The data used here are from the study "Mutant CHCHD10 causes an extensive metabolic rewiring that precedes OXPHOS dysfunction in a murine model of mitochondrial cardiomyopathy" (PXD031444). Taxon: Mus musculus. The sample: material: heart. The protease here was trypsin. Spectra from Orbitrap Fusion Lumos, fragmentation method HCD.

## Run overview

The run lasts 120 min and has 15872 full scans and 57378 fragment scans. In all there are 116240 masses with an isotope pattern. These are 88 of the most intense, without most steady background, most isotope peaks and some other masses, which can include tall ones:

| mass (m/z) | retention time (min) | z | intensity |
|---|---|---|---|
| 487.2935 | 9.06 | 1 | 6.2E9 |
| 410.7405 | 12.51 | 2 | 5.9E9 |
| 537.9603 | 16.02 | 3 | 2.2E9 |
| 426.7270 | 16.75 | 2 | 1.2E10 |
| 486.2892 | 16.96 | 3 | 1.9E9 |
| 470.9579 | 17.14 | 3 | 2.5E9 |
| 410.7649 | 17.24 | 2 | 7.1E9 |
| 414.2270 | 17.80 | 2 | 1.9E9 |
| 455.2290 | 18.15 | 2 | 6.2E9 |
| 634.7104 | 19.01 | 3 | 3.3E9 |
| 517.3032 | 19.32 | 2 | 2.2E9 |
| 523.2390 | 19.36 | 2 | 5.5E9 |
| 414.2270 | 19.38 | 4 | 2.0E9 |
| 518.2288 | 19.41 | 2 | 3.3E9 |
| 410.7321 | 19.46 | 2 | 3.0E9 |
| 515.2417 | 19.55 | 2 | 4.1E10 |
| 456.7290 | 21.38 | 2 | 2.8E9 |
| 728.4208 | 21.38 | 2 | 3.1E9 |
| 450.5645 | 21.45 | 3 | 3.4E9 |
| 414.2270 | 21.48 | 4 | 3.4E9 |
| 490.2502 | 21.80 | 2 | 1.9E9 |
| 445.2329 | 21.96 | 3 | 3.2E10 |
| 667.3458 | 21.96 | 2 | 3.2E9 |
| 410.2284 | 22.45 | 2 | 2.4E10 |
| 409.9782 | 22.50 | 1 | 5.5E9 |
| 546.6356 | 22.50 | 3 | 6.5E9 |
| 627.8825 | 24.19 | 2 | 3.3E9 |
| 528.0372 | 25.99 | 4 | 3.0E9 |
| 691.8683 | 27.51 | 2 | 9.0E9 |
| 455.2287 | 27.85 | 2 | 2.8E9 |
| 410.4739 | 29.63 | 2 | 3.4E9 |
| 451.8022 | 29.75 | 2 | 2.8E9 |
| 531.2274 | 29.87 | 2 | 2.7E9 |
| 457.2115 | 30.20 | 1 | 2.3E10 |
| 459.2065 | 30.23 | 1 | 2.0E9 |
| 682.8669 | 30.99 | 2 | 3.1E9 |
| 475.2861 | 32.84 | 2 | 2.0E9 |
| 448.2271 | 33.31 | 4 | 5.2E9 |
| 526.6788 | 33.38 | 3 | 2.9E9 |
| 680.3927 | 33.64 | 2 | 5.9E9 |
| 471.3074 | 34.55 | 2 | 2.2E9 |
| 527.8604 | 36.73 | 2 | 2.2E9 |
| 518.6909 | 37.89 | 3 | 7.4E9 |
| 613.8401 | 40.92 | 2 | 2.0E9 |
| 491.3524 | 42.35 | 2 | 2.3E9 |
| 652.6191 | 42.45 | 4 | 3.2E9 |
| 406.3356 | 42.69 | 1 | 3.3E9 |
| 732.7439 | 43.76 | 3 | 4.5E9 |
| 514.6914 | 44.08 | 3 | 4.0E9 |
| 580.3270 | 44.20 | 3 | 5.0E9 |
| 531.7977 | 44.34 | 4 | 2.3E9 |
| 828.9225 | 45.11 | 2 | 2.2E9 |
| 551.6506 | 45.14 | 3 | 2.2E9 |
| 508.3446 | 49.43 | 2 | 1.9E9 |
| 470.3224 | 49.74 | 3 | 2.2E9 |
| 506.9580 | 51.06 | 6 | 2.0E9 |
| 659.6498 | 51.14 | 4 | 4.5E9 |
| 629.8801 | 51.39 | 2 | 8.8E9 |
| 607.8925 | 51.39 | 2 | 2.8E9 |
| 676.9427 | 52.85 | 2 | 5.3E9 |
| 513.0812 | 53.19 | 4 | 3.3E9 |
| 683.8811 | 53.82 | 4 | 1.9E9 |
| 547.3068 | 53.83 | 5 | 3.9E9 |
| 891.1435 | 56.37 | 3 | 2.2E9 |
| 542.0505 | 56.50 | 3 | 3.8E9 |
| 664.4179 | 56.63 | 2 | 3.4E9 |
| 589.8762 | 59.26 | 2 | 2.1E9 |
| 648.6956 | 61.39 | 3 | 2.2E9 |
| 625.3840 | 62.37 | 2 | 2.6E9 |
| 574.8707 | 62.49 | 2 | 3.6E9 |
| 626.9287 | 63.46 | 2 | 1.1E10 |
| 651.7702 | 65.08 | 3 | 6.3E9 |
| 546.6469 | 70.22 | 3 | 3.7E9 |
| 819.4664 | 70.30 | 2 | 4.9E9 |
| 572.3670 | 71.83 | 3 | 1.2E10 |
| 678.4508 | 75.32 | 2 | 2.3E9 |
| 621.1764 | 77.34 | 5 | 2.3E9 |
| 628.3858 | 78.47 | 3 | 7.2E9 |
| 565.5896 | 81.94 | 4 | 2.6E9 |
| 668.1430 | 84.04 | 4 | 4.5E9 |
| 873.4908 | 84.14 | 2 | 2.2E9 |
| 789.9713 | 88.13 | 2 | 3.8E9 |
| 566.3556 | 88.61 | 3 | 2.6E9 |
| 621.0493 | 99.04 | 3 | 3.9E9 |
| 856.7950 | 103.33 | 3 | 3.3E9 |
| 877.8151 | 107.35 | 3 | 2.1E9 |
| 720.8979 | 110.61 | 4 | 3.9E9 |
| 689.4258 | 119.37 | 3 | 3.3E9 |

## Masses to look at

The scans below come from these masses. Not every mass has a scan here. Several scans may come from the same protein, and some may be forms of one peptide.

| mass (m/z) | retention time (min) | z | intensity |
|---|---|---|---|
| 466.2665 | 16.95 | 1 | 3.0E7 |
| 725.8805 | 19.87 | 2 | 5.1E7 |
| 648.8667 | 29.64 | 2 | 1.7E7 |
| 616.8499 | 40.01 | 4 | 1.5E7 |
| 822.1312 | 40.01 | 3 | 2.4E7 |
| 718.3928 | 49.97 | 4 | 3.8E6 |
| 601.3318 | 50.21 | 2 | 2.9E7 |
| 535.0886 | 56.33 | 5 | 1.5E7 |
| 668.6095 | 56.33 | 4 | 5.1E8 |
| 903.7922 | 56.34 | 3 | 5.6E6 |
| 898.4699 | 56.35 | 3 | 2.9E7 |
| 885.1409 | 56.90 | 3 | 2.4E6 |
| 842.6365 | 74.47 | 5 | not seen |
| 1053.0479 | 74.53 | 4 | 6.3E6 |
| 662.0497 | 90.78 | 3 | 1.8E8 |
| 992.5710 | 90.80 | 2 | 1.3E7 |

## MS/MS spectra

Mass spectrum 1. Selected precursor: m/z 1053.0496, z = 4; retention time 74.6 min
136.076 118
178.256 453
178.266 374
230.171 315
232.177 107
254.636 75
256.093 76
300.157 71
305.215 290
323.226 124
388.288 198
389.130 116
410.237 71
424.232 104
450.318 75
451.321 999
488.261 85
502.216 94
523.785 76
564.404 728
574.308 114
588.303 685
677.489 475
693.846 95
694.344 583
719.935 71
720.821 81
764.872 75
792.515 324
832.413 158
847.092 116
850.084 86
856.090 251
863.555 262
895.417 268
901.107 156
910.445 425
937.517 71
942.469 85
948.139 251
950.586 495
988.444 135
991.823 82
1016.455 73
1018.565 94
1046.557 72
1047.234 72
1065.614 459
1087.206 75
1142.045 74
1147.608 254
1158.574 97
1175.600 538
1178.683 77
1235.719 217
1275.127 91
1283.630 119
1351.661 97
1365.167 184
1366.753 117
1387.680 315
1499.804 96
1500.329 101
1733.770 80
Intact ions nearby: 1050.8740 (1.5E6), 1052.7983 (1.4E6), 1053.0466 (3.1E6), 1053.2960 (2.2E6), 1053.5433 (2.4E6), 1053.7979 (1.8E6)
Fragment assignments: 136.076 imm(Y) | 300.157 internal EVA | 305.215 whole tag | 424.232 b4++ | 451.321 y1+ | 488.261 b5++ | 523.785 b6++ | 564.404 y2+ | 588.303 b7++ | 694.344 b9++ | 764.872 b11-NH3++ | 1018.565 a6+ | 1046.557 b6+ | 1147.608 a7+ | 1158.574 b7-NH3+ | 1175.600 b7+ | 1387.680 b9+
Peptide: (+304.21)-QREEQAEPDGTEVADK(+304.21)AGYLMGLNSAEM(+15.99)LK(+304.21)
Assignment confidence: very weak, 35%
Lower-ranked matches: (+304.21)-QREEQAEPDGTEVADK(+304.21)AGYLM(+15.99)GLNSAEMLK(+304.21) (very weak, 25%); anything else (weak, 40%)
These differ only in where the modification sits.
From: a variant or close relative of Myosin-6 (Myh6, Q02566), if the peptide is right

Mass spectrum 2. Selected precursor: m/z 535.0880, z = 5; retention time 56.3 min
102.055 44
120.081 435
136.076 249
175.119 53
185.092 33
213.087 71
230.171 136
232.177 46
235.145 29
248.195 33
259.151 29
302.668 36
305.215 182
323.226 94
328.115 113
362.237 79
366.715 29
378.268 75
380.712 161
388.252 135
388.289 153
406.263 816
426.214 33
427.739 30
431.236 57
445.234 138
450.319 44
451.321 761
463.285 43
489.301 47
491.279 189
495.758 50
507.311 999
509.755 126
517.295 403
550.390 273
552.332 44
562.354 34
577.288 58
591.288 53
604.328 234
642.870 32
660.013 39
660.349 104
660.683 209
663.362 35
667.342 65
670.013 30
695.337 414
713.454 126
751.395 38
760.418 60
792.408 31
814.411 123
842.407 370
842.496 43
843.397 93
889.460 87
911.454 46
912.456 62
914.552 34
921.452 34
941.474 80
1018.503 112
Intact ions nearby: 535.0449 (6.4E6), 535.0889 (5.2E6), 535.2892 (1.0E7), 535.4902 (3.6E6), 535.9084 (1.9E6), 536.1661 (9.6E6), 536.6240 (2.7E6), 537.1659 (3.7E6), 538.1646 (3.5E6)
Fragment assignments: 102.055 imm(E) | 120.081 imm(F) | 136.076 imm(Y) | 185.092 internal PD-CO | 213.087 internal PD | 305.215 whole tag | 328.115 internal PDD | 378.268 a1+ | 406.263 b1+ | 451.321 y1+ | 507.311 a2+ | 517.295 b2-H2O+ | 550.390 y2+ | 562.354 internal K(+304.21)E | 663.362 internal DDK(+304.21) | 667.342 a3+ | 695.337 b3+ | 713.454 y3+ | 760.418 internal PDDK(+304.21) | 792.408 internal DDK(+304.21)E | 814.411 a4+ | 842.407 b4+ | 842.496 y4+ | 889.460 internal PDDK(+304.21)E | 941.474 b5+ | 1018.503 internal PDDK(+304.21)EE
Peptide: (+304.21)-TEC(+57.02)FVPDDK(+304.21)EEYVK(+304.21)
Assignment confidence: very strong, 99%
Lower-ranked matches: none
From: Myosin-6 (Myh6, Q02566)

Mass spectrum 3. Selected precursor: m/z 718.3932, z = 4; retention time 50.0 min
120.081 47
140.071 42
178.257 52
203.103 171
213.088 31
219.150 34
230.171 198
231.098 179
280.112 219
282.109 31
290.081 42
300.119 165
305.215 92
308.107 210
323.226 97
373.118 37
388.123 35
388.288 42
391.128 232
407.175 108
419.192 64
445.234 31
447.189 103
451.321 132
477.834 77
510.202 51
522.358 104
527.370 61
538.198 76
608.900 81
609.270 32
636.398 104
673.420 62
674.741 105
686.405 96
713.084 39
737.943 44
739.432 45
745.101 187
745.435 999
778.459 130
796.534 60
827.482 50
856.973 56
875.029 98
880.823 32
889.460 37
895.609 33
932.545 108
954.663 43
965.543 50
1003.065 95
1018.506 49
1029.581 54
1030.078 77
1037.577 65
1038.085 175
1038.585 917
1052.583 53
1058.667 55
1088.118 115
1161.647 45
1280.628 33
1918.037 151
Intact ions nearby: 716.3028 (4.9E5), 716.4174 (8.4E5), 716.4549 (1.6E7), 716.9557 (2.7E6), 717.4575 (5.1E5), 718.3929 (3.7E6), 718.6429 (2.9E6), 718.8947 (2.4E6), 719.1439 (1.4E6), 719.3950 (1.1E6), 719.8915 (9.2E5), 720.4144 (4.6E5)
Fragment assignments: 120.081 imm(F) | 203.103 a2+ | 213.088 b2-H2O+ | 231.098 b2+ | 305.215 whole tag | 373.118 b3-H2O+ | 391.128 b3+ | 407.175 internal C(+57.02)FV | 451.321 y1+ | 477.834 y3++ | 510.202 a4+ | 522.358 y2+ | 527.370 y4++ | 538.198 b4+ | 608.900 y5++ | 636.398 y8+++ | 673.420 y6++ | 674.741 y9+++ | 713.084 y10+++ | 737.943 y7++ | 745.435 y11+++ | 778.459 y12+++ | 827.482 y13+++ | 880.823 y14+++ | 889.460 internal PDDK(+304.21)E | 954.663 y3+ | 1018.506 internal PDDK(+304.21)EE
Peptide: TEC(+57.02)FVPDDK(+304.21)EEYVK(+304.21)AK(+304.21)
Assignment confidence: very strong, 99%
Lower-ranked matches: none
From: Myosin-6 (Myh6, Q02566)

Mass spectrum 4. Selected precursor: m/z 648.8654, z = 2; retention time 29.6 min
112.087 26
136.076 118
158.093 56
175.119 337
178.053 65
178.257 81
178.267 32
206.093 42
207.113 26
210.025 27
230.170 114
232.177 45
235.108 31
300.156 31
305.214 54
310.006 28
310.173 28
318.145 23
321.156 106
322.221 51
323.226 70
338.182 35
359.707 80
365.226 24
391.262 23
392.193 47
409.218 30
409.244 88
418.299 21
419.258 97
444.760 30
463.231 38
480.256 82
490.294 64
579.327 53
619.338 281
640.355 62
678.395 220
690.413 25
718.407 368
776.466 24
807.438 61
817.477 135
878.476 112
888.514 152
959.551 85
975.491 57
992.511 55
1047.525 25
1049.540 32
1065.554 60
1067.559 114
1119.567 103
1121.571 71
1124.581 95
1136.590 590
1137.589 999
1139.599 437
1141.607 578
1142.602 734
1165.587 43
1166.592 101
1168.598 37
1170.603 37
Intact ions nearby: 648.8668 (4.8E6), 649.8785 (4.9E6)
Fragment assignments: 112.087 imm(R-NH3) | 136.076 imm(Y) | 158.093 y1-NH3+ | 175.119 y1+ | 300.156 internal AEV | 305.214 whole tag | 321.156 y2-NH3+ | 338.182 y2+ | 391.262 a1+ | 392.193 y3-NH3+ | 409.218 y3+ | 419.258 b1+ | 463.231 y4-NH3+ | 480.256 y4+ | 490.294 b2+ | 579.327 y5+ | 619.338 b3+ | 640.355 precursor-NH3++ | 678.395 y6+ | 690.413 a4+ | 718.407 b4+ | 807.438 y7+ | 817.477 b5+ | 878.476 y8+ | 888.514 b6+ | 959.551 b7+
Peptide: (+304.21)-NAEVVAAYR
Assignment confidence: very strong, 99%
Lower-ranked matches: none
From: Myosin-6 (Myh6, Q02566) (or a close relative)

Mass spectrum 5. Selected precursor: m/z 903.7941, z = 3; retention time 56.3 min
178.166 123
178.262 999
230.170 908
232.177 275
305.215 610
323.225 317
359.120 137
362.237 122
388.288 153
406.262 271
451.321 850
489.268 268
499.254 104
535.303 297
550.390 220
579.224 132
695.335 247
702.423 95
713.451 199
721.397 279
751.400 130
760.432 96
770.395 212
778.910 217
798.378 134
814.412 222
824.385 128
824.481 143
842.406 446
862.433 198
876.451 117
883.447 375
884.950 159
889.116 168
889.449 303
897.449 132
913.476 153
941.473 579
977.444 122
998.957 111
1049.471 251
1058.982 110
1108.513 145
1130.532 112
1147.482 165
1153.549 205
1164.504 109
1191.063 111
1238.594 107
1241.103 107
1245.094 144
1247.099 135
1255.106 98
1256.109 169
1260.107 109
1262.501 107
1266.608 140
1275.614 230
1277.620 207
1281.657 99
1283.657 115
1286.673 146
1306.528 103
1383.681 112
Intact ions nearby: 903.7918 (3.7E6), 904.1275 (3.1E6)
Relative to scan 2, this peptide measures about 37.96 Da heavier. Recurring here: that scan's b1+, b3+, b4+, b5+, y1+, y2+ and y3+.
Fragment assignments: 305.215 whole tag | 406.262 b1+ | 451.321 y1+ | 535.303 b2+ | 550.390 y2+ | 695.335 b3+ | 702.423 y6++ | 713.451 y3+ | 770.395 y7-NH3++ | 778.910 y7++ | 814.412 a4+ | 824.385 b4-H2O+ | 824.481 y4-H2O+ | 842.406 b4+ | 884.950 y9++ | 913.476 a5+ | 941.473 b5+ | 998.957 b11++ | 1153.549 b7+ | 1306.528 b8+
Peptide: (+304.21)-TEC(+57.02)FVPDDK(+304.21)EEYVK(+304.21) plus a calcium ion in place of two protons (+37.947 Da), site not determined
Assignment confidence: strong, 90%
Lower-ranked matches: none
From: Myosin-6 (Myh6, Q02566)

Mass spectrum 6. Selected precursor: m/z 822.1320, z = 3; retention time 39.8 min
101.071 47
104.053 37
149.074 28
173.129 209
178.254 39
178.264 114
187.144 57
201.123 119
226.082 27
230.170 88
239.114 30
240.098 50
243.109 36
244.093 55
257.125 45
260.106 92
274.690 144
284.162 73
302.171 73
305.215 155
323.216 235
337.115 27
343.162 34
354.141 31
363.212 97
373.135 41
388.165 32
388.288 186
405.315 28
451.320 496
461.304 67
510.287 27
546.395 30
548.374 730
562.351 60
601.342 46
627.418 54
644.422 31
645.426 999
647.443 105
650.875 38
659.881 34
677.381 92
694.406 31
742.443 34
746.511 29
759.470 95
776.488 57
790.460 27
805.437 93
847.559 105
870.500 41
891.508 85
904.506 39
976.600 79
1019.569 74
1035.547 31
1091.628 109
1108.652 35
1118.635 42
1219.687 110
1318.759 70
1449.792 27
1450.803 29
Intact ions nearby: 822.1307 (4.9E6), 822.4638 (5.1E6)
Fragment assignments: 101.071 imm(Q) | 104.053 imm(M) | 173.129 a2+ | 201.123 b2+ | 243.109 internal QN | 244.093 internal DQ | 257.125 internal QQ | 260.106 internal MQ | 274.690 y2++ | 284.162 b3-H2O+ | 302.171 b3+ | 305.215 whole tag | 323.216 y3++ | 343.162 internal DQV | 373.135 internal EDQ | 388.165 internal MQQ | 451.320 y1+ | 546.395 internal IK(+304.21) | 548.374 y2+ | 562.351 internal K(+304.21)E | 601.342 b8-H2O++ | 627.418 y3-H2O+ | 645.426 y3+ | 647.443 internal TIK(+304.21) | 650.875 b9-H2O++ | 659.881 b9++ | 677.381 internal K(+304.21)ED | 742.443 y4-NH3+ | 746.511 internal VTIK(+304.21) | 759.470 y4+ | 776.488 internal TIK(+304.21)E | 790.460 internal IK(+304.21)ED | 805.437 internal K(+304.21)EDQ | 847.559 b5+ | 870.500 y5-NH3+ | 976.600 b6+ | 1091.628 b7+ | 1219.687 b8+ | 1318.759 b9+ | 1449.792 b10+ | 1450.803 b10+ M+1
Peptide: TVTIK(+304.21)EDQVMQQNPPK(+304.21)
Assignment confidence: very strong, 99%
Lower-ranked matches: none
From: Myosin-6 (Myh6, Q02566)

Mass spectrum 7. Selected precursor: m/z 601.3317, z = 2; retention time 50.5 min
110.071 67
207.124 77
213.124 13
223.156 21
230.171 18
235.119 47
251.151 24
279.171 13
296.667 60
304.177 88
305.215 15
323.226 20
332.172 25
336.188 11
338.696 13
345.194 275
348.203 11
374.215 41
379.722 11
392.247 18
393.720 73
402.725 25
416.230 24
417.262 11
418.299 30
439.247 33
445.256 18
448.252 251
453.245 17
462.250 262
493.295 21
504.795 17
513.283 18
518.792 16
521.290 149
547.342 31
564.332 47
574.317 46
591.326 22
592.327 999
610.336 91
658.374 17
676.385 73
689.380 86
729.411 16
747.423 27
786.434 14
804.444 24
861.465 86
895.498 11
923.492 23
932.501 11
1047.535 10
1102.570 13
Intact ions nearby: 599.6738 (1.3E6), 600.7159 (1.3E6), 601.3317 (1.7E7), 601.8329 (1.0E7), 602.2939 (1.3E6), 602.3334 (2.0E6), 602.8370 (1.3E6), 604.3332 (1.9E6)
Fragment assignments: 110.071 imm(H) | 207.124 internal PH-CO | 223.156 internal HI-CO | 235.119 internal PH | 251.151 internal HI | 279.171 y2+ | 305.215 whole tag | 332.172 internal PPH | 348.203 internal PHI | 392.247 b1+ | 416.230 y3+ | 445.256 internal PPHI | 453.245 b6-H2O++ | 462.250 b6++ | 493.295 a2+ | 513.283 y4+ | 518.792 b7++ | 521.290 b2+ | 564.332 a3+ | 574.317 b3-H2O+ | 592.327 b3+ | 610.336 y5+ | 689.380 b4+ | 786.434 b5+ | 895.498 a6+ | 923.492 b6+
Peptide: (+304.21)-SEAPPHIF
Assignment confidence: very strong, 99%
Lower-ranked matches: none
From: Myosin-6 (Myh6, Q02566) (or a close relative)

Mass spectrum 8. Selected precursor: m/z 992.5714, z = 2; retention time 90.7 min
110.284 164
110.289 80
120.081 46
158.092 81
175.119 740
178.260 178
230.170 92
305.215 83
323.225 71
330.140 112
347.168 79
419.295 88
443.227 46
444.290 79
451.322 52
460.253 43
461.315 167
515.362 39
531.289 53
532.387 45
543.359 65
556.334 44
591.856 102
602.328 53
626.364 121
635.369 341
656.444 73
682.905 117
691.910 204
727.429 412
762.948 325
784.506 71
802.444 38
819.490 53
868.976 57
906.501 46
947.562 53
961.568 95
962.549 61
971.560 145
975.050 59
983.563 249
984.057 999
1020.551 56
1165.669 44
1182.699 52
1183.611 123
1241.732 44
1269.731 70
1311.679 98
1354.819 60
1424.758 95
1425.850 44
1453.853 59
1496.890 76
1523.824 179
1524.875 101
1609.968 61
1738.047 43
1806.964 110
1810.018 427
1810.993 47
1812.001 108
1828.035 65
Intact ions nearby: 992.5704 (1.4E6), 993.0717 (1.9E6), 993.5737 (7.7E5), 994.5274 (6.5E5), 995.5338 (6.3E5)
Fragment assignments: 120.081 imm(F) | 158.092 y1-NH3+ | 175.119 y1+ | 305.215 whole tag | 330.140 y3-NH3+ | 347.168 y3+ | 443.227 y4-NH3+ | 460.253 y4+ | 461.315 b1+ | 531.289 y5+ | 532.387 a2+ | 543.359 b2-NH3+ | 591.856 b7++ | 602.328 y6+ | 626.364 b8-H2O++ | 635.369 b8++ | 656.444 b3-NH3+ | 682.905 b9-H2O++ | 691.910 b9++ | 727.429 b10++ | 762.948 b11++ | 784.506 b4-NH3+ | 802.444 y8+ | 819.490 b12++ | 947.562 b5-NH3+ | 983.563 precursor-H2O++ | 984.057 precursor-NH3++ | 1020.551 y10+ | 1165.669 b7-NH3+ | 1182.699 b7+ | 1183.611 y11+ | 1241.732 a8+ | 1269.731 b8+ | 1311.679 y12+ | 1424.758 y13+ | 1425.850 a10+ | 1453.853 b10+ | 1523.824 y14+ | 1810.018 b14+
Peptide: (+304.21)-RVIQYFASIAAIGDR
Assignment confidence: very strong, 99%
Lower-ranked matches: none
From: Myosin-6 (Myh6, Q02566)

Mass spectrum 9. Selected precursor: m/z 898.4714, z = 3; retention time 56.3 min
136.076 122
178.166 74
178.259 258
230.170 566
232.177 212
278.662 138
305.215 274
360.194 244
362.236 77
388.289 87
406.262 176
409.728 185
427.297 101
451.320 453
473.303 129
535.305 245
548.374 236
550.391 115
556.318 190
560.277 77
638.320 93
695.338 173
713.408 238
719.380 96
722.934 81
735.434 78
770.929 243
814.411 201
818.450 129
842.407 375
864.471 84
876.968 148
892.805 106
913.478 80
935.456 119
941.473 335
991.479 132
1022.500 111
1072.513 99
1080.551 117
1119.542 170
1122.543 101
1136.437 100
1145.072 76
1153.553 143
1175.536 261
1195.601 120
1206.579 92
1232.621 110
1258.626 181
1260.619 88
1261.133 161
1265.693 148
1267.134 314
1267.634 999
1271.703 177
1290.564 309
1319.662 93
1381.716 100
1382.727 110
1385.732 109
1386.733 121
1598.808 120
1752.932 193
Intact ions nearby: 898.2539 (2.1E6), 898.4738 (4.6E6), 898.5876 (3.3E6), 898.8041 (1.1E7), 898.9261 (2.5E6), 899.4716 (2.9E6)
Fragment assignments: none
Peptide: not identified

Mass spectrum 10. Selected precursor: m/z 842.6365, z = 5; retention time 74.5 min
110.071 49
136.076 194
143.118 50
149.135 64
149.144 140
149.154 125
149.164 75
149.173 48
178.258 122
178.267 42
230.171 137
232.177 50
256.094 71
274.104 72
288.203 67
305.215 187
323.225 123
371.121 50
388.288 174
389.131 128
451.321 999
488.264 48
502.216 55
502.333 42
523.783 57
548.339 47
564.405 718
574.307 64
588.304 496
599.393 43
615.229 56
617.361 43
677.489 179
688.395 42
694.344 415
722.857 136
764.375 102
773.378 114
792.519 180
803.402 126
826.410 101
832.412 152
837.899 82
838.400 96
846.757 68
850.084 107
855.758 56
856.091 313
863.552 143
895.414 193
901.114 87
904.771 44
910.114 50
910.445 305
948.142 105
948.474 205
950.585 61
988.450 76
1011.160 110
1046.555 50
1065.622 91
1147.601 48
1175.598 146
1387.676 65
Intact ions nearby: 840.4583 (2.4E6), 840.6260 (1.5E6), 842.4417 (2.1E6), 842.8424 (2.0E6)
Fragment assignments: 136.076 imm(Y) | 256.094 internal DGT-H2O | 274.104 internal DGT | 305.215 whole tag | 451.321 y1+ | 488.264 b5++ | 523.783 b6++ | 548.339 internal DK(+304.21) | 564.405 y2+ | 588.304 b7++ | 694.344 b9++ | 722.857 b10++ | 764.375 b11-H2O++ | 773.378 b11++ | 837.899 b12++ | 838.400 b12++ M+1 | 1046.555 b6+ | 1147.601 a7+ | 1175.598 b7+ | 1387.676 b9+
Peptide: (+304.21)-QREEQAEPDGTEVADK(+304.21)AGYLM(+15.99)GLNSAEMLK(+304.21)
Assignment confidence: weak, 50%
Lower-ranked matches: (+304.21)-QREEQAEPDGTEVADK(+304.21)AGYLMGLNSAEM(+15.99)LK(+304.21) (weak, 40%)
These differ only in where the modification sits.
From: a variant or close relative of Myosin-6 (Myh6, Q02566)

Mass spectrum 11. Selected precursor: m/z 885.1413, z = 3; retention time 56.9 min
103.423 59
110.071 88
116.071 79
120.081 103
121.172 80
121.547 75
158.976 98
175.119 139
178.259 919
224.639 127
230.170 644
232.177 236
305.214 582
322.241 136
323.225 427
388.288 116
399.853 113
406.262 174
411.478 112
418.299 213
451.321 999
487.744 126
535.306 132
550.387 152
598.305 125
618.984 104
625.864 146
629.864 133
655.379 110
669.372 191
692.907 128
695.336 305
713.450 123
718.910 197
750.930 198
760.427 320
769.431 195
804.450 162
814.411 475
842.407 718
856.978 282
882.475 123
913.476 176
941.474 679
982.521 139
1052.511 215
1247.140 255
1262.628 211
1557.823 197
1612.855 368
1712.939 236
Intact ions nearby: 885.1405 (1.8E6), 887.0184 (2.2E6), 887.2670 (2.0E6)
Fragment assignments: 120.081 imm(F) | 305.214 whole tag | 406.262 b1+ | 451.321 y1+ | 535.306 b2+ | 550.387 y2+ | 695.336 b3+ | 713.450 y3+ | 750.930 y7++ | 814.411 a4+ | 842.407 b4+ | 856.978 y9++ | 913.476 a5+ | 941.474 b5+ | 1052.511 b12++ | 1712.939 y9+
Peptide: (+304.21)-TEC(+57.02)FVPDD(-18.01)K(+304.21)EEYVK(+304.21)
Assignment confidence: weak, 45%
Lower-ranked matches: (+304.21)-TEC(+57.02)FVPDDK(+304.21)E(-18.01)EYVK(+304.21) (very weak, 20%); (+304.21)-TEC(+57.02)FVPDDK(+304.21)EE(-18.01)YVK(+304.21) (very weak, 20%); anything else (very weak, 15%)
These differ only in where the modification sits.
From: Myosin-6 (Myh6, Q02566)

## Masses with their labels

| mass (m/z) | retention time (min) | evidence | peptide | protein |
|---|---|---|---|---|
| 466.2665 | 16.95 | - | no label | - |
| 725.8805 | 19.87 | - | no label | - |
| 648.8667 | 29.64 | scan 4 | (+304.21)-NAEVVAAYR | Myh6 (or a close relative) |
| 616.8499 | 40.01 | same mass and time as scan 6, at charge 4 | TVTIK(+304.21)EDQVMQQNPPK(+304.21) | Myh6 |
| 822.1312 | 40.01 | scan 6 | TVTIK(+304.21)EDQVMQQNPPK(+304.21) | Myh6 |
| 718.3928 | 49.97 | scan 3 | TEC(+57.02)FVPDDK(+304.21)EEYVK(+304.21)AK(+304.21) | Myh6 |
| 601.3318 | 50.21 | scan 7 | (+304.21)-SEAPPHIF | Myh6 (or a close relative) |
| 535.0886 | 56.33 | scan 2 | (+304.21)-TEC(+57.02)FVPDDK(+304.21)EEYVK(+304.21) | Myh6 |
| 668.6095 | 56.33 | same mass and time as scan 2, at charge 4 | (+304.21)-TEC(+57.02)FVPDDK(+304.21)EEYVK(+304.21) | Myh6 |
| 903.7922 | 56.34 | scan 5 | (+304.21)-TEC(+57.02)FVPDDK(+304.21)EEYVK(+304.21) plus a calcium ion in place of two protons (+37.947 Da), site not determined | Myh6 |
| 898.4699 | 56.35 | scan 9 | no label | - |
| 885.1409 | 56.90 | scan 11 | (+304.21)-TEC(+57.02)FVPDD(-18.01)K(+304.21)EEYVK(+304.21) (site uncertain) | Myh6 |
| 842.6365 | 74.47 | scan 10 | (+304.21)-QREEQAEPDGTEVADK(+304.21)AGYLM(+15.99)GLNSAEMLK(+304.21) (site uncertain) | a variant or close relative of Myh6 |
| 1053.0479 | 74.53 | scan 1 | (+304.21)-QREEQAEPDGTEVADK(+304.21)AGYLMGLNSAEM(+15.99)LK(+304.21) (only a guess) | a variant or close relative of Myh6, if the peptide is right |
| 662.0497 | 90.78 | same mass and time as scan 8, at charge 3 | (+304.21)-RVIQYFASIAAIGDR | Myh6 |
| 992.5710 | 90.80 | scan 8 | (+304.21)-RVIQYFASIAAIGDR | Myh6 |

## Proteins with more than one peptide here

- Scans 2, 3, 4, 5, 6, 7, 8, 10 and 11: 7 peptides of Myosin-6 (Myh6, Q02566) or of its close relatives. Scan 1 may belong here too.